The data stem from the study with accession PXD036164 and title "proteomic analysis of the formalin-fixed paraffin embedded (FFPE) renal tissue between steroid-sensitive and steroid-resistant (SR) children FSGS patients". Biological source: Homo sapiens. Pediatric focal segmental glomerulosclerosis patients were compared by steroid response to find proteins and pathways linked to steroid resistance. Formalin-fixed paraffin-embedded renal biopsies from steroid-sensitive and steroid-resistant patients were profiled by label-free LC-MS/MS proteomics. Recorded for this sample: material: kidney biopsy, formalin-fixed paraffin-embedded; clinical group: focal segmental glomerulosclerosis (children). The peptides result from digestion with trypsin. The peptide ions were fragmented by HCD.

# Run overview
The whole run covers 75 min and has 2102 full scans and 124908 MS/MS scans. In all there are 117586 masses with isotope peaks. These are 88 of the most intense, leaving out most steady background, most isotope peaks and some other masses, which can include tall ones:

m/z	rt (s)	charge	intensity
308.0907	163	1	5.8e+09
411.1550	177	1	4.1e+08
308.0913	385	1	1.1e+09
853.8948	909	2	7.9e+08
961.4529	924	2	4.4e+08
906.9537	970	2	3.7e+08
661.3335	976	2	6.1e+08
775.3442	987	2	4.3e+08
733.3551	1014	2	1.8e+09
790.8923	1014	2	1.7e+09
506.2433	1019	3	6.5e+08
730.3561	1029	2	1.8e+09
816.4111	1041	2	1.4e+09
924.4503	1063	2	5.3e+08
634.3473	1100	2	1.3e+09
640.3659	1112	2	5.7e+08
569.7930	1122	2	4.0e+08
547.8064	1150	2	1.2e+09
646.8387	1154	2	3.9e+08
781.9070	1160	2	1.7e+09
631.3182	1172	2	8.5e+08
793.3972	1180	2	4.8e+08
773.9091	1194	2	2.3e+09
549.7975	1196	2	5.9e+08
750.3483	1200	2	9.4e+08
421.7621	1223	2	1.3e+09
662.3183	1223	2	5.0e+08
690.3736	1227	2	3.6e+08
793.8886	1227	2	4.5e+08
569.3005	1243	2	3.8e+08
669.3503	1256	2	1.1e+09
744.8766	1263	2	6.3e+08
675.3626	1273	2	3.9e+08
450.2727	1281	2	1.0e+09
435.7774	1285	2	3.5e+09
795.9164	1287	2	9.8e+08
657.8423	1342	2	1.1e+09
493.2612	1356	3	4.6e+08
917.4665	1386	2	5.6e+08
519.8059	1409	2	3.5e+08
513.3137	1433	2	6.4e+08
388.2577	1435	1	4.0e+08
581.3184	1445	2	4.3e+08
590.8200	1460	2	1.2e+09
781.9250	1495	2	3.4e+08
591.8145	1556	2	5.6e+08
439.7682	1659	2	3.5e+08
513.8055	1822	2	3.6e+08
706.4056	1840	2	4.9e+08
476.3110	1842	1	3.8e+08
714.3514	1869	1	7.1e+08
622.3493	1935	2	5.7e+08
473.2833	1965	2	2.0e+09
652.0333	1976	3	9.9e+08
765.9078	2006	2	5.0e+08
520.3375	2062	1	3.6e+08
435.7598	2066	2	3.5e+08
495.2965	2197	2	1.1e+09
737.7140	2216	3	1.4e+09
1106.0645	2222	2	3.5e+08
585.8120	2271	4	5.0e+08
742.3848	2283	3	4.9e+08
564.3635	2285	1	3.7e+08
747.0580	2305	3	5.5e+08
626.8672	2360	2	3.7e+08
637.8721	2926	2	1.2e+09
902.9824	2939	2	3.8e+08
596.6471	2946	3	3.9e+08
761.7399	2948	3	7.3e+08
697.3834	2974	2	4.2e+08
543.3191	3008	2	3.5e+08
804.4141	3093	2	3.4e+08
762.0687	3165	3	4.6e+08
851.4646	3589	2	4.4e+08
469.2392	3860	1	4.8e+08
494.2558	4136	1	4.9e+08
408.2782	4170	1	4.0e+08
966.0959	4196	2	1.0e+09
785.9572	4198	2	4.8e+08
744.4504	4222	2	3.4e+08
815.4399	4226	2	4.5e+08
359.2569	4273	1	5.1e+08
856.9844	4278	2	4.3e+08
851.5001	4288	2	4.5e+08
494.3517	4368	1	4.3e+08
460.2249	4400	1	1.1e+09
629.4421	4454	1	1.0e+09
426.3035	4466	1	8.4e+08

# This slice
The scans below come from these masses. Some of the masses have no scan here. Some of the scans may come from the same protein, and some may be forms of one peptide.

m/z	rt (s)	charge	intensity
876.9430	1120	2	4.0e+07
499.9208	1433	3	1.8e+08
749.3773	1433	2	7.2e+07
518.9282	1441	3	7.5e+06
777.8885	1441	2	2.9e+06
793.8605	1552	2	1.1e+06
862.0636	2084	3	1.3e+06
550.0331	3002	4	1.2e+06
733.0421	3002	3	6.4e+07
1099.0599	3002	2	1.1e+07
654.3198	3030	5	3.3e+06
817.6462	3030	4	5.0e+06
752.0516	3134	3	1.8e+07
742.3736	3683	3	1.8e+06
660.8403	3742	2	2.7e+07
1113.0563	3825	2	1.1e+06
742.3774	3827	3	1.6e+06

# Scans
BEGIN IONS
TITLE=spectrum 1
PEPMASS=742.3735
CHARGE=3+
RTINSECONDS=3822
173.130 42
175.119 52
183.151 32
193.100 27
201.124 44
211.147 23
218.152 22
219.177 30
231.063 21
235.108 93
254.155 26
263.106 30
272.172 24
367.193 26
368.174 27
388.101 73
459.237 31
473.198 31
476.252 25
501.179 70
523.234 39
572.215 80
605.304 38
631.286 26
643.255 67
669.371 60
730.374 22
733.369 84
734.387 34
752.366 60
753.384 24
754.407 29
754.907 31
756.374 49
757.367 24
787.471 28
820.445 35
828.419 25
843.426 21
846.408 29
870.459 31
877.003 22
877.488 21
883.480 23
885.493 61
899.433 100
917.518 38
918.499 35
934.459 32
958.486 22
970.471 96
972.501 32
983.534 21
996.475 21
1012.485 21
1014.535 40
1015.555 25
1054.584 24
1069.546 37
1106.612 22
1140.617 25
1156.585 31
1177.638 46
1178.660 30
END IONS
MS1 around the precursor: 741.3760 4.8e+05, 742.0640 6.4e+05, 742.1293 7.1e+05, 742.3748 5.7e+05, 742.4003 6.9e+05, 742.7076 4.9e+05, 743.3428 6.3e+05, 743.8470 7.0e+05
Assigned peaks: [(173.130, "a2+"), (175.119, "y1+"), (201.124, "b2+"), (368.174, "y6-NH3++"), (476.252, "y4+"), (605.304, "y5+"), (752.366, "y6+"), (899.433, "y7+"), (970.471, "y8+"), (996.475, "b9-H2O+"), (1069.546, "y9+"), (1156.585, "b11+")]
Possible peptides: {"TVQPK[Formyl]PDYGAAVAFFEETAR": 0.35, "other": 0.65}
Source protein: Aminoacylase-1 (ACY1, Q03154), if the peptide is right

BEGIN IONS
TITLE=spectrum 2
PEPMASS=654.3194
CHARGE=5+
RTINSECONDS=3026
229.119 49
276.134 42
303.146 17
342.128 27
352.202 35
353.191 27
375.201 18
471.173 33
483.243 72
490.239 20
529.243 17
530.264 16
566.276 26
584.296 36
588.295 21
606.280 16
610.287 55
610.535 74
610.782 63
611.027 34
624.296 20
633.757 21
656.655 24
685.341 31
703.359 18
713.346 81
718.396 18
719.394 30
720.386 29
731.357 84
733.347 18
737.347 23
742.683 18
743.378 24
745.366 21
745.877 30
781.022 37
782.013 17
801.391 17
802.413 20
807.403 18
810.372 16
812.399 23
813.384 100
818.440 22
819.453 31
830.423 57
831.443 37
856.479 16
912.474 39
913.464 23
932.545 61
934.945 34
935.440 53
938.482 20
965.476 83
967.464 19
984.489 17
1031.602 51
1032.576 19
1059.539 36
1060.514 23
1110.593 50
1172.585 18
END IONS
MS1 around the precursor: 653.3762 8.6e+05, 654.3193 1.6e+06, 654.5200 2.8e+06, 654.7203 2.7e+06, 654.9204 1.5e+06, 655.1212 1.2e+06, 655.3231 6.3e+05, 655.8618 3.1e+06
Assigned peaks: [(229.119, "y5+++"), (303.146, "y2+"), (342.128, "int(PDE)"), (352.202, "b3+"), (375.201, "int(FVQ)"), (471.173, "int(PDEE)"), (483.243, "b4+"), (529.243, "y4+"), (530.264, "y8++"), (566.276, "b5-H2O+"), (584.296, "b5+"), (656.655, "y17+++"), (685.341, "y5+"), (703.359, "a6+"), (713.346, "b6-H2O+"), (731.357, "b6+"), (742.683, "y19+++"), (745.366, "y12++"), (781.022, "y20+++"), (812.399, "b7-H2O+"), (813.384, "y6+"), (830.423, "b7+"), (912.474, "y7+"), (934.945, "y16++"), (935.440, "y16++ isotope"), (984.489, "y17++"), (1059.539, "y8+")]
Possible peptides: {"TIHMTFVPDEEVGGHQGMELFVQRPEFH": 0.99}
Source protein: Aminoacylase-1 (ACY1, Q03154)

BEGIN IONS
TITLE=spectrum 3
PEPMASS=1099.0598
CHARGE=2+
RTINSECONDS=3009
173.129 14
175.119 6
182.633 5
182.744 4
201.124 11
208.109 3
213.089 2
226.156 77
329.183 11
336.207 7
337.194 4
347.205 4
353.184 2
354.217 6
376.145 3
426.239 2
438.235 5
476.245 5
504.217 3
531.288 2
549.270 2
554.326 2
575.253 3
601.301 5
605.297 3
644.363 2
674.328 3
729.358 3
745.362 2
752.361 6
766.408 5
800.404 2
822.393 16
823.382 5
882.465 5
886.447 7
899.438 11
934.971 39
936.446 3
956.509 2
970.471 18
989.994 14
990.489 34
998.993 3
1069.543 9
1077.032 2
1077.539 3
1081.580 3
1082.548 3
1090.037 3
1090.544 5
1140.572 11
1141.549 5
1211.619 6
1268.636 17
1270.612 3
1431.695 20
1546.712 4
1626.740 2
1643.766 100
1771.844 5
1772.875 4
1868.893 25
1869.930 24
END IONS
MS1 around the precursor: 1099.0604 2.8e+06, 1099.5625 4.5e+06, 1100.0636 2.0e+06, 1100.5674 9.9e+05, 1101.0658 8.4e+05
Assigned peaks: [(173.129, "a2+"), (175.119, "y1+"), (201.124, "b2+"), (213.089, "int(PD)"), (226.156, "int(PK)"), (329.183, "b3+"), (347.205, "y3+"), (354.217, "int(QPK)"), (426.239, "b4+"), (438.235, "int(PKPD)"), (476.245, "y4+"), (554.326, "b5+"), (601.301, "int(PKPDY)"), (605.297, "y5+"), (752.361, "y6+"), (766.408, "b7+"), (822.393, "y15++"), (886.447, "y16++"), (899.438, "y7+"), (934.971, "y17++"), (970.471, "y8+"), (989.994, "y18-H2O++"), (990.489, "y18-NH3++"), (998.993, "y18++"), (1069.543, "y9+"), (1090.037, "precursor-H2O++"), (1090.544, "precursor-NH3++"), (1140.572, "y10+"), (1211.619, "y11+"), (1268.636, "y12+"), (1431.695, "y13+"), (1546.712, "y14+"), (1626.740, "y15-NH3+"), (1643.766, "y15+"), (1771.844, "y16+"), (1868.893, "y17+")]
Possible peptides: {"TVQPKPDYGAAVAFFEETAR": 0.99}
Source protein: Aminoacylase-1 (ACY1, Q03154)

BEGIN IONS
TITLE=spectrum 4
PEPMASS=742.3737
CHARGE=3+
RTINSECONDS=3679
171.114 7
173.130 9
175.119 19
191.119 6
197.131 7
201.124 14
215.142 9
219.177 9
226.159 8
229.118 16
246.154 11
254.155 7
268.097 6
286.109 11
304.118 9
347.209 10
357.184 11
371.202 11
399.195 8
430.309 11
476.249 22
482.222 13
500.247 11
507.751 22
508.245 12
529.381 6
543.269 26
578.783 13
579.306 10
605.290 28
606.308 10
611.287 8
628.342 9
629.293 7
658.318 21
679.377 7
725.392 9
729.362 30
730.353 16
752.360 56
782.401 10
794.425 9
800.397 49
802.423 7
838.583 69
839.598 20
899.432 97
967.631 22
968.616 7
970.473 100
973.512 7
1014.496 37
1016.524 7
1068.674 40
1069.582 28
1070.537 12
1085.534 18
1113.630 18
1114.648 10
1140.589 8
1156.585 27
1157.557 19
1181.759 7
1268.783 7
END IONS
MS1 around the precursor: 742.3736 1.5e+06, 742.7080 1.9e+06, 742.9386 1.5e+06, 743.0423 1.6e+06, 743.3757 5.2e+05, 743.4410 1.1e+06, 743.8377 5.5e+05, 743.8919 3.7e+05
Relative to scan 3, the neutral mass is about 27.99 Da heavier. Shared peaks include scan 3's y1+, y3+, y4+, y5+, y6+, y7+, y8+ and y10+. Shifted by that mass: that scan's b2+ to 229.118.
Assigned peaks: [(171.114, "int(AV)"), (175.119, "y1+"), (201.124, "a2+"), (229.118, "b2+"), (246.154, "y2+"), (347.209, "y3+"), (476.249, "y4+"), (507.751, "b9++"), (543.269, "b10++"), (578.783, "b11++"), (605.290, "y5+"), (606.308, "y11++"), (658.318, "int(PKPDYG)"), (679.377, "b6+"), (752.360, "y6+"), (899.432, "y7+"), (970.473, "y8+"), (1014.496, "b9+"), (1085.534, "b10+"), (1140.589, "y10+"), (1156.585, "b11+")]
Possible peptides: {"[Formyl]-TVQPKPDYGAAVAFFEETAR": 0.65, "other": 0.35}
Source protein: Aminoacylase-1 (ACY1, Q03154), if the peptide is right

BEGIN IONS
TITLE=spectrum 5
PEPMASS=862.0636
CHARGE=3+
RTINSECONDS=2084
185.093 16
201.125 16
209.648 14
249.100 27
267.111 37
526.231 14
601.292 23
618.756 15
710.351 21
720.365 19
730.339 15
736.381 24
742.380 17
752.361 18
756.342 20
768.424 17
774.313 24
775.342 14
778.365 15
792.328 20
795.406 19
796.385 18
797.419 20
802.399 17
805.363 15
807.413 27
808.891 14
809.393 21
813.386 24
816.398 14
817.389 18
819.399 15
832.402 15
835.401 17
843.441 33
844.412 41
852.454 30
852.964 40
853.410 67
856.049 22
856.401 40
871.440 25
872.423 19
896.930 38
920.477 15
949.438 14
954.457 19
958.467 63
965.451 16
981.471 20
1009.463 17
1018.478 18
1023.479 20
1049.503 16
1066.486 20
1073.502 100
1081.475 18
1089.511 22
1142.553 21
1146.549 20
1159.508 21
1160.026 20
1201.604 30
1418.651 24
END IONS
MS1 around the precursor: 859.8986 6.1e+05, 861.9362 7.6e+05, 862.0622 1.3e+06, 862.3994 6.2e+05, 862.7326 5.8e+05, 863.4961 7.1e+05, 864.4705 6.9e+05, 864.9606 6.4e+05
Assigned peaks: [(249.100, "b2-H2O+"), (267.111, "b2+"), (601.292, "y10++"), (618.756, "b10++"), (710.351, "y12++"), (742.380, "y6+"), (756.342, "b12++"), (853.410, "y7-H2O+"), (856.049, "precursor-H2O+++"), (871.440, "y7+"), (896.930, "y15++"), (954.457, "y16++"), (958.467, "y8+"), (1066.486, "y18++"), (1073.502, "y9+"), (1159.508, "y19++"), (1201.604, "y10+")]
Possible peptides: {"EHWSHDPFEAFKDSEGYIYAR": 0.99}
Source protein: Aminoacylase-1 (ACY1, Q03154)

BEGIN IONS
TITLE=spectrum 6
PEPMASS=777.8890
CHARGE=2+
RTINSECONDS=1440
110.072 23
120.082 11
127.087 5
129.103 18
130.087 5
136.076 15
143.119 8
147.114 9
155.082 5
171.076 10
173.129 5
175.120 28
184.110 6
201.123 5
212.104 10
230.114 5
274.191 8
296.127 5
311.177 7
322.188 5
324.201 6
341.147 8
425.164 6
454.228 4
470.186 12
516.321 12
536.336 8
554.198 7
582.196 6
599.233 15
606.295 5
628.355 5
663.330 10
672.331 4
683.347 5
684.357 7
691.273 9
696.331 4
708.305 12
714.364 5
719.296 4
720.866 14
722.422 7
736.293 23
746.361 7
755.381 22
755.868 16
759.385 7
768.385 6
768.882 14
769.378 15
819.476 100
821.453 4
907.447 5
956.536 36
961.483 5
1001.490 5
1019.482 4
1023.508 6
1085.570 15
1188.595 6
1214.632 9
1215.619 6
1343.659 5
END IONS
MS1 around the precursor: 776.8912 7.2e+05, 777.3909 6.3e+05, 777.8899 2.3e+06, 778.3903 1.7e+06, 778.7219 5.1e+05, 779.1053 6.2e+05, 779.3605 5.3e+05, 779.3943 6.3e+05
Assigned peaks: [(110.072, "Imm-H"), (120.082, "Imm-F"), (173.129, "int(VT-CO)"), (175.120, "y1+"), (184.110, "a2+"), (201.123, "int(VT)"), (212.104, "b2+"), (322.188, "y2+"), (341.147, "b3+"), (470.186, "b4+"), (599.233, "b5+"), (663.330, "y11-H2O++"), (672.331, "y11++"), (720.866, "y12++"), (722.422, "y6+"), (736.293, "b6+"), (768.882, "precursor-H2O++"), (769.378, "precursor-NH3++"), (819.476, "y7+"), (956.536, "y8+"), (1085.570, "y9+"), (1214.632, "y10+"), (1343.659, "y11+")]
Possible peptides: {"[Carbamidomethyl]-GPEEEHPSVTLFR": 0.85, "other": 0.15}
Source protein: Aminoacylase-1 (ACY1, Q03154)

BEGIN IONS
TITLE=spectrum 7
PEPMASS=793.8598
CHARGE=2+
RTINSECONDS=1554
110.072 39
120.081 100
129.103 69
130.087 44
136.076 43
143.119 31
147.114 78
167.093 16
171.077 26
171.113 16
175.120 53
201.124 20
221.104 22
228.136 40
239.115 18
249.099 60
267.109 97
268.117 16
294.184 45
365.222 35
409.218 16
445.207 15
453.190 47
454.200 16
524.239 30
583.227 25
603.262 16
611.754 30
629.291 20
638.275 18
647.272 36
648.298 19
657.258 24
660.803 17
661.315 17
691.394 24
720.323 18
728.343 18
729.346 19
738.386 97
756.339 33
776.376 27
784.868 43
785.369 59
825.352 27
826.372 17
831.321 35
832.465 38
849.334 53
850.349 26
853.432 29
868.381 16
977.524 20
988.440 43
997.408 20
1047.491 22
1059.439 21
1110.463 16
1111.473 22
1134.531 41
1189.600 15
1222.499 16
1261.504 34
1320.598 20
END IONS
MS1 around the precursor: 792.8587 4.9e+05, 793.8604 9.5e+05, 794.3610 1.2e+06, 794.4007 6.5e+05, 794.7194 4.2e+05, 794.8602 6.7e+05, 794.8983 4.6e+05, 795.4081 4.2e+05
Assigned peaks: [(110.072, "Imm-H"), (120.081, "Imm-F"), (129.103, "y1-H2O+"), (130.087, "y1-NH3+"), (147.114, "y1+"), (239.115, "a2+"), (249.099, "b2-H2O+"), (267.109, "b2+"), (294.184, "y2+"), (365.222, "y3+"), (445.207, "int(PFEA)"), (453.190, "b3+"), (583.227, "int(WSH[Carbamidomethyl]D)"), (611.754, "b9++"), (638.275, "b10-H2O++"), (647.272, "b10++"), (660.803, "y10++"), (720.323, "y11-H2O++"), (729.346, "y11++"), (738.386, "y6+"), (784.868, "precursor-H2O++"), (785.369, "precursor-H2O++ isotope"), (831.321, "b6-H2O+"), (849.334, "b6+"), (1047.491, "y8+"), (1134.531, "y9+"), (1222.499, "b9+"), (1320.598, "y10+")]
Possible peptides: {"EHWSH[Carbamidomethyl]DPFEAFK": 0.65, "EHWSHD[Carbamidomethyl]PFEAFK": 0.05, "other": 0.30}
Source protein: Aminoacylase-1 (ACY1, Q03154), if the peptide is right

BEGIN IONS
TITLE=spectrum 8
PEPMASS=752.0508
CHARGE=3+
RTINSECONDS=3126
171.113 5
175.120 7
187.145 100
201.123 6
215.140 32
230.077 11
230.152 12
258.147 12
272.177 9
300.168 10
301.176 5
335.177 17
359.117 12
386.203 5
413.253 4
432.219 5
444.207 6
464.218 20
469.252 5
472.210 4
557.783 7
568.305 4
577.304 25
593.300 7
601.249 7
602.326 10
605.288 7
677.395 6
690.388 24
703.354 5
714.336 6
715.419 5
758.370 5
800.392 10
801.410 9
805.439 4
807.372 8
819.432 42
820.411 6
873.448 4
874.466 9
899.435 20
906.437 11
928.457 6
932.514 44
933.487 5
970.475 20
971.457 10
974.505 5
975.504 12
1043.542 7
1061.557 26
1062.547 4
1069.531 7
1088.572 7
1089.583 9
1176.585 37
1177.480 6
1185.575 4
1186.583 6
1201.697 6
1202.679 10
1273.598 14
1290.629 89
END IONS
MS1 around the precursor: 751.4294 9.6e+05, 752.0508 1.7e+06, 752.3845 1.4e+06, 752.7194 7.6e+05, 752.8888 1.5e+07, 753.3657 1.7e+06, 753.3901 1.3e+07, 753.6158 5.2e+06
Assigned peaks: [(175.120, "y1+"), (230.152, "a2+"), (258.147, "b2+"), (386.203, "b3+"), (557.783, "b10++"), (593.300, "b11++"), (605.288, "y5+"), (690.388, "b6-H2O+"), (899.435, "y7+"), (970.475, "y8+"), (1069.531, "y9+"), (1185.575, "b11+"), (1186.583, "b11+ isotope")]
Possible peptides: {"[Carbamidomethyl]-TVQPKPDYGAAVAFFEETAR": 0.35, "other": 0.65}
Source protein: Aminoacylase-1 (ACY1, Q03154), if the peptide is right

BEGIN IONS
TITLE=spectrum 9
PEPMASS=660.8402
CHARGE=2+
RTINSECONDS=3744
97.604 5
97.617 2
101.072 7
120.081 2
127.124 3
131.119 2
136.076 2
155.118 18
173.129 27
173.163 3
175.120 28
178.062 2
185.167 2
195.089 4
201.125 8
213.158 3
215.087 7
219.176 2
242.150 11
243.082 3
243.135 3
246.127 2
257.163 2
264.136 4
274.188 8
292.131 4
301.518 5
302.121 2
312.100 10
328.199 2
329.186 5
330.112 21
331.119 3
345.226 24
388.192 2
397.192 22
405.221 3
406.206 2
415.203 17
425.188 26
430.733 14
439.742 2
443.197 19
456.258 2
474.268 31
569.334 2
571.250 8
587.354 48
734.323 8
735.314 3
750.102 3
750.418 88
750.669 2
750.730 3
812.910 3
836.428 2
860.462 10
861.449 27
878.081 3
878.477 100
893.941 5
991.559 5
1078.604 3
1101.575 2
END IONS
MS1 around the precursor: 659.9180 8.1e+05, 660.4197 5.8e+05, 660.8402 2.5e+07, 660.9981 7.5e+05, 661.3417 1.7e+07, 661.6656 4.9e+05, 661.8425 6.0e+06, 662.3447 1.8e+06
Assigned peaks: [(101.072, "Imm-Q"), (136.076, "Imm-Y"), (173.129, "int(SI-CO)"), (175.120, "y1+"), (201.125, "int(SI)"), (215.087, "a2+"), (242.150, "int(IQ)"), (243.082, "b2+"), (243.135, "int(LE)"), (257.163, "y2-NH3+"), (264.136, "int(QY-CO)"), (274.188, "y2+"), (292.131, "int(QY)"), (302.121, "a3+"), (312.100, "b3-H2O+"), (328.199, "y3-NH3+"), (330.112, "b3+"), (345.226, "y3+"), (415.203, "a4+"), (425.188, "b4-H2O+"), (430.733, "y7-H2O++"), (439.742, "y7++"), (443.197, "b4+"), (456.258, "y4-H2O+"), (474.268, "y4+"), (571.250, "b5+"), (587.354, "y5+"), (734.323, "b6+"), (750.418, "y6+"), (860.462, "y7-H2O+"), (861.449, "y7-NH3+"), (878.477, "y7+"), (991.559, "y8+"), (1078.604, "y9+")]
Possible peptides: {"C[Pyro-carbamidomethyl]VSIQYLEAVR": 0.75, "other": 0.25}
Source protein: Aminoacylase-1 (ACY1, Q03154), if the peptide is right

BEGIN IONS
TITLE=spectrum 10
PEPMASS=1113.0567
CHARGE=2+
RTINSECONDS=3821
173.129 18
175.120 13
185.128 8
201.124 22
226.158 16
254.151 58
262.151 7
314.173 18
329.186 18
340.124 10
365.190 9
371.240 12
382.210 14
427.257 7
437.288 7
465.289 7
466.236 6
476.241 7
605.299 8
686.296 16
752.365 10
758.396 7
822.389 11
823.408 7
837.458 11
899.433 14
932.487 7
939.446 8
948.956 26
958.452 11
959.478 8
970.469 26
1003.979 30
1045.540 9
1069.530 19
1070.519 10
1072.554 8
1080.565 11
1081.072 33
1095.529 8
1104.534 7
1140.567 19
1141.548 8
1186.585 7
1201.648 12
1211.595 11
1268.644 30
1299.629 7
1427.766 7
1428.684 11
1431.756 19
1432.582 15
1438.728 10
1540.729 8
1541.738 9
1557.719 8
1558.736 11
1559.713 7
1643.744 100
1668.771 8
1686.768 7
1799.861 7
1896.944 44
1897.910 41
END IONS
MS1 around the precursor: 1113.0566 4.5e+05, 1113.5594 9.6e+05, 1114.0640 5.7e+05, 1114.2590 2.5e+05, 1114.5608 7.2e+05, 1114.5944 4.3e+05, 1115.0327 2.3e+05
Relative to scan 3, the neutral mass is about 27.99 Da heavier. The peaks in common include that scan's y7+, y8+, y9+, y10+, y11+, y12+, y15+ and y15++. Moved by the same mass, divided by the ion's charge: scan 3's y16+ to 1799.861, y17++ to 948.956.
Assigned peaks: [(173.129, "a2+"), (175.120, "y1+"), (201.124, "b2+"), (254.151, "int(PK[Formyl])"), (329.186, "b3+"), (382.210, "int(QPK[Formyl])"), (476.241, "y4+"), (605.299, "y5+"), (752.365, "y6+"), (822.389, "y15++"), (899.433, "y7+"), (939.446, "b8-H2O+"), (948.956, "y17++"), (970.469, "y8+"), (1003.979, "y18-H2O++"), (1069.530, "y9+"), (1104.534, "precursor-NH3++"), (1140.567, "y10+"), (1211.595, "y11+"), (1268.644, "y12+"), (1643.744, "y15+"), (1799.861, "y16+"), (1896.944, "y17+")]
Possible peptides: {"TVQPK[Formyl]PDYGAAVAFFEETAR": 0.90}
Source protein: Aminoacylase-1 (ACY1, Q03154)

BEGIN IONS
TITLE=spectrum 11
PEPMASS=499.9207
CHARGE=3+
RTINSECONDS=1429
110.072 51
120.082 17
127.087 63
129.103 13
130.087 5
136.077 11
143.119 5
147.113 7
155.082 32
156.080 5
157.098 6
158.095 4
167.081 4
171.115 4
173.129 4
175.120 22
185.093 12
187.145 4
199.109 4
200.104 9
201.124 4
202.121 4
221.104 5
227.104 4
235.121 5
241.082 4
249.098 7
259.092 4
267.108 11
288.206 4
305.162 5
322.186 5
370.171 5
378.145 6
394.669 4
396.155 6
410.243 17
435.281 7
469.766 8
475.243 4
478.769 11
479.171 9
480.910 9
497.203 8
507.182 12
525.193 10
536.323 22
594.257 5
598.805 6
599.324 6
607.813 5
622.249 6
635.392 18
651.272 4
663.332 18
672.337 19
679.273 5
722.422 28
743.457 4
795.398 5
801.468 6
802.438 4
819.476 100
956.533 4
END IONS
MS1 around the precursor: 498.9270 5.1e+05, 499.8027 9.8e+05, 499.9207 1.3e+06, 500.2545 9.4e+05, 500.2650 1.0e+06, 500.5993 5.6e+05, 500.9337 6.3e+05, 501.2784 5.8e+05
Compared with scan 6, this peptide measures about 57.02 Da lighter. Shared peaks include scan 6's y1+, y2+, y6+, y7+, y8+ and y11++. Moved by the same mass: scan 6's b2+ to 155.082, b6+ to 679.273.
Assigned peaks: [(110.072, "Imm-H"), (120.082, "Imm-F"), (127.087, "a2+"), (155.082, "b2+"), (157.098, "int(PS-CO)"), (158.095, "y1-NH3+"), (167.081, "int(PS-H2O)"), (173.129, "int(VT-CO)"), (175.120, "y1+"), (185.093, "int(PS)"), (199.109, "int(PE-CO)"), (201.124, "int(VT)"), (227.104, "int(PE)"), (235.121, "int(HP)"), (241.082, "int(EE-H2O)"), (259.092, "int(EE)"), (305.162, "y2-NH3+"), (322.186, "y2+"), (378.145, "int(EEH-H2O)"), (396.155, "int(EEH)"), (410.243, "y7++"), (469.766, "y8-H2O++"), (478.769, "y8++"), (480.910, "y12+++"), (525.193, "int(EEEH)"), (536.323, "y4+"), (598.805, "y10-H2O++"), (607.813, "y10++"), (622.249, "int(PEEEH)"), (635.392, "y5+"), (651.272, "a6+"), (663.332, "y11-H2O++"), (672.337, "y11++"), (679.273, "b6+"), (722.422, "y6+"), (801.468, "y7-H2O+"), (802.438, "y7-NH3+"), (819.476, "y7+"), (956.533, "y8+")]
Possible peptides: {"GPEEEHPSVTLFR": 0.99}
Source protein: Aminoacylase-1 (ACY1, Q03154)

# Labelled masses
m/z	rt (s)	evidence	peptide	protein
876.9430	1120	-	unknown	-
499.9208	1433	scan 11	GPEEEHPSVTLFR	ACY1
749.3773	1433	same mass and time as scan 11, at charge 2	GPEEEHPSVTLFR	ACY1
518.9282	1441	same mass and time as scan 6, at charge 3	[Carbamidomethyl]-GPEEEHPSVTLFR	ACY1
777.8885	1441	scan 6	[Carbamidomethyl]-GPEEEHPSVTLFR	ACY1
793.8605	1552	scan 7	EHWSH[Carbamidomethyl]DPFEAFK (uncertain)	ACY1, if the peptide is right
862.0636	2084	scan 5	EHWSHDPFEAFKDSEGYIYAR	ACY1
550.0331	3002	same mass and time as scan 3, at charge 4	TVQPKPDYGAAVAFFEETAR	ACY1
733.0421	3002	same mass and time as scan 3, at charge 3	TVQPKPDYGAAVAFFEETAR	ACY1
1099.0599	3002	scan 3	TVQPKPDYGAAVAFFEETAR	ACY1
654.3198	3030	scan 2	TIHMTFVPDEEVGGHQGMELFVQRPEFH	ACY1
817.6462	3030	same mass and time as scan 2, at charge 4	TIHMTFVPDEEVGGHQGMELFVQRPEFH	ACY1
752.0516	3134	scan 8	[Carbamidomethyl]-TVQPKPDYGAAVAFFEETAR (only a guess)	ACY1, if the peptide is right
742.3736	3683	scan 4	[Formyl]-TVQPKPDYGAAVAFFEETAR (uncertain)	ACY1, if the peptide is right
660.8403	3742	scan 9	C[Pyro-carbamidomethyl]VSIQYLEAVR (uncertain)	ACY1, if the peptide is right
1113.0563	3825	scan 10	TVQPK[Formyl]PDYGAAVAFFEETAR	ACY1
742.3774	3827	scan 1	TVQPK[Formyl]PDYGAAVAFFEETAR (only a guess)	ACY1, if the peptide is right

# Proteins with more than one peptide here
- Scans 2, 3, 5, 6, 10 and 11: 4 peptides of Aminoacylase-1 (ACY1, Q03154). These scans cover residues 5-17, 24-43, 89-109 and 138-165 of its 408 residues. Scans 1, 4, 7, 8 and 9 may belong here too.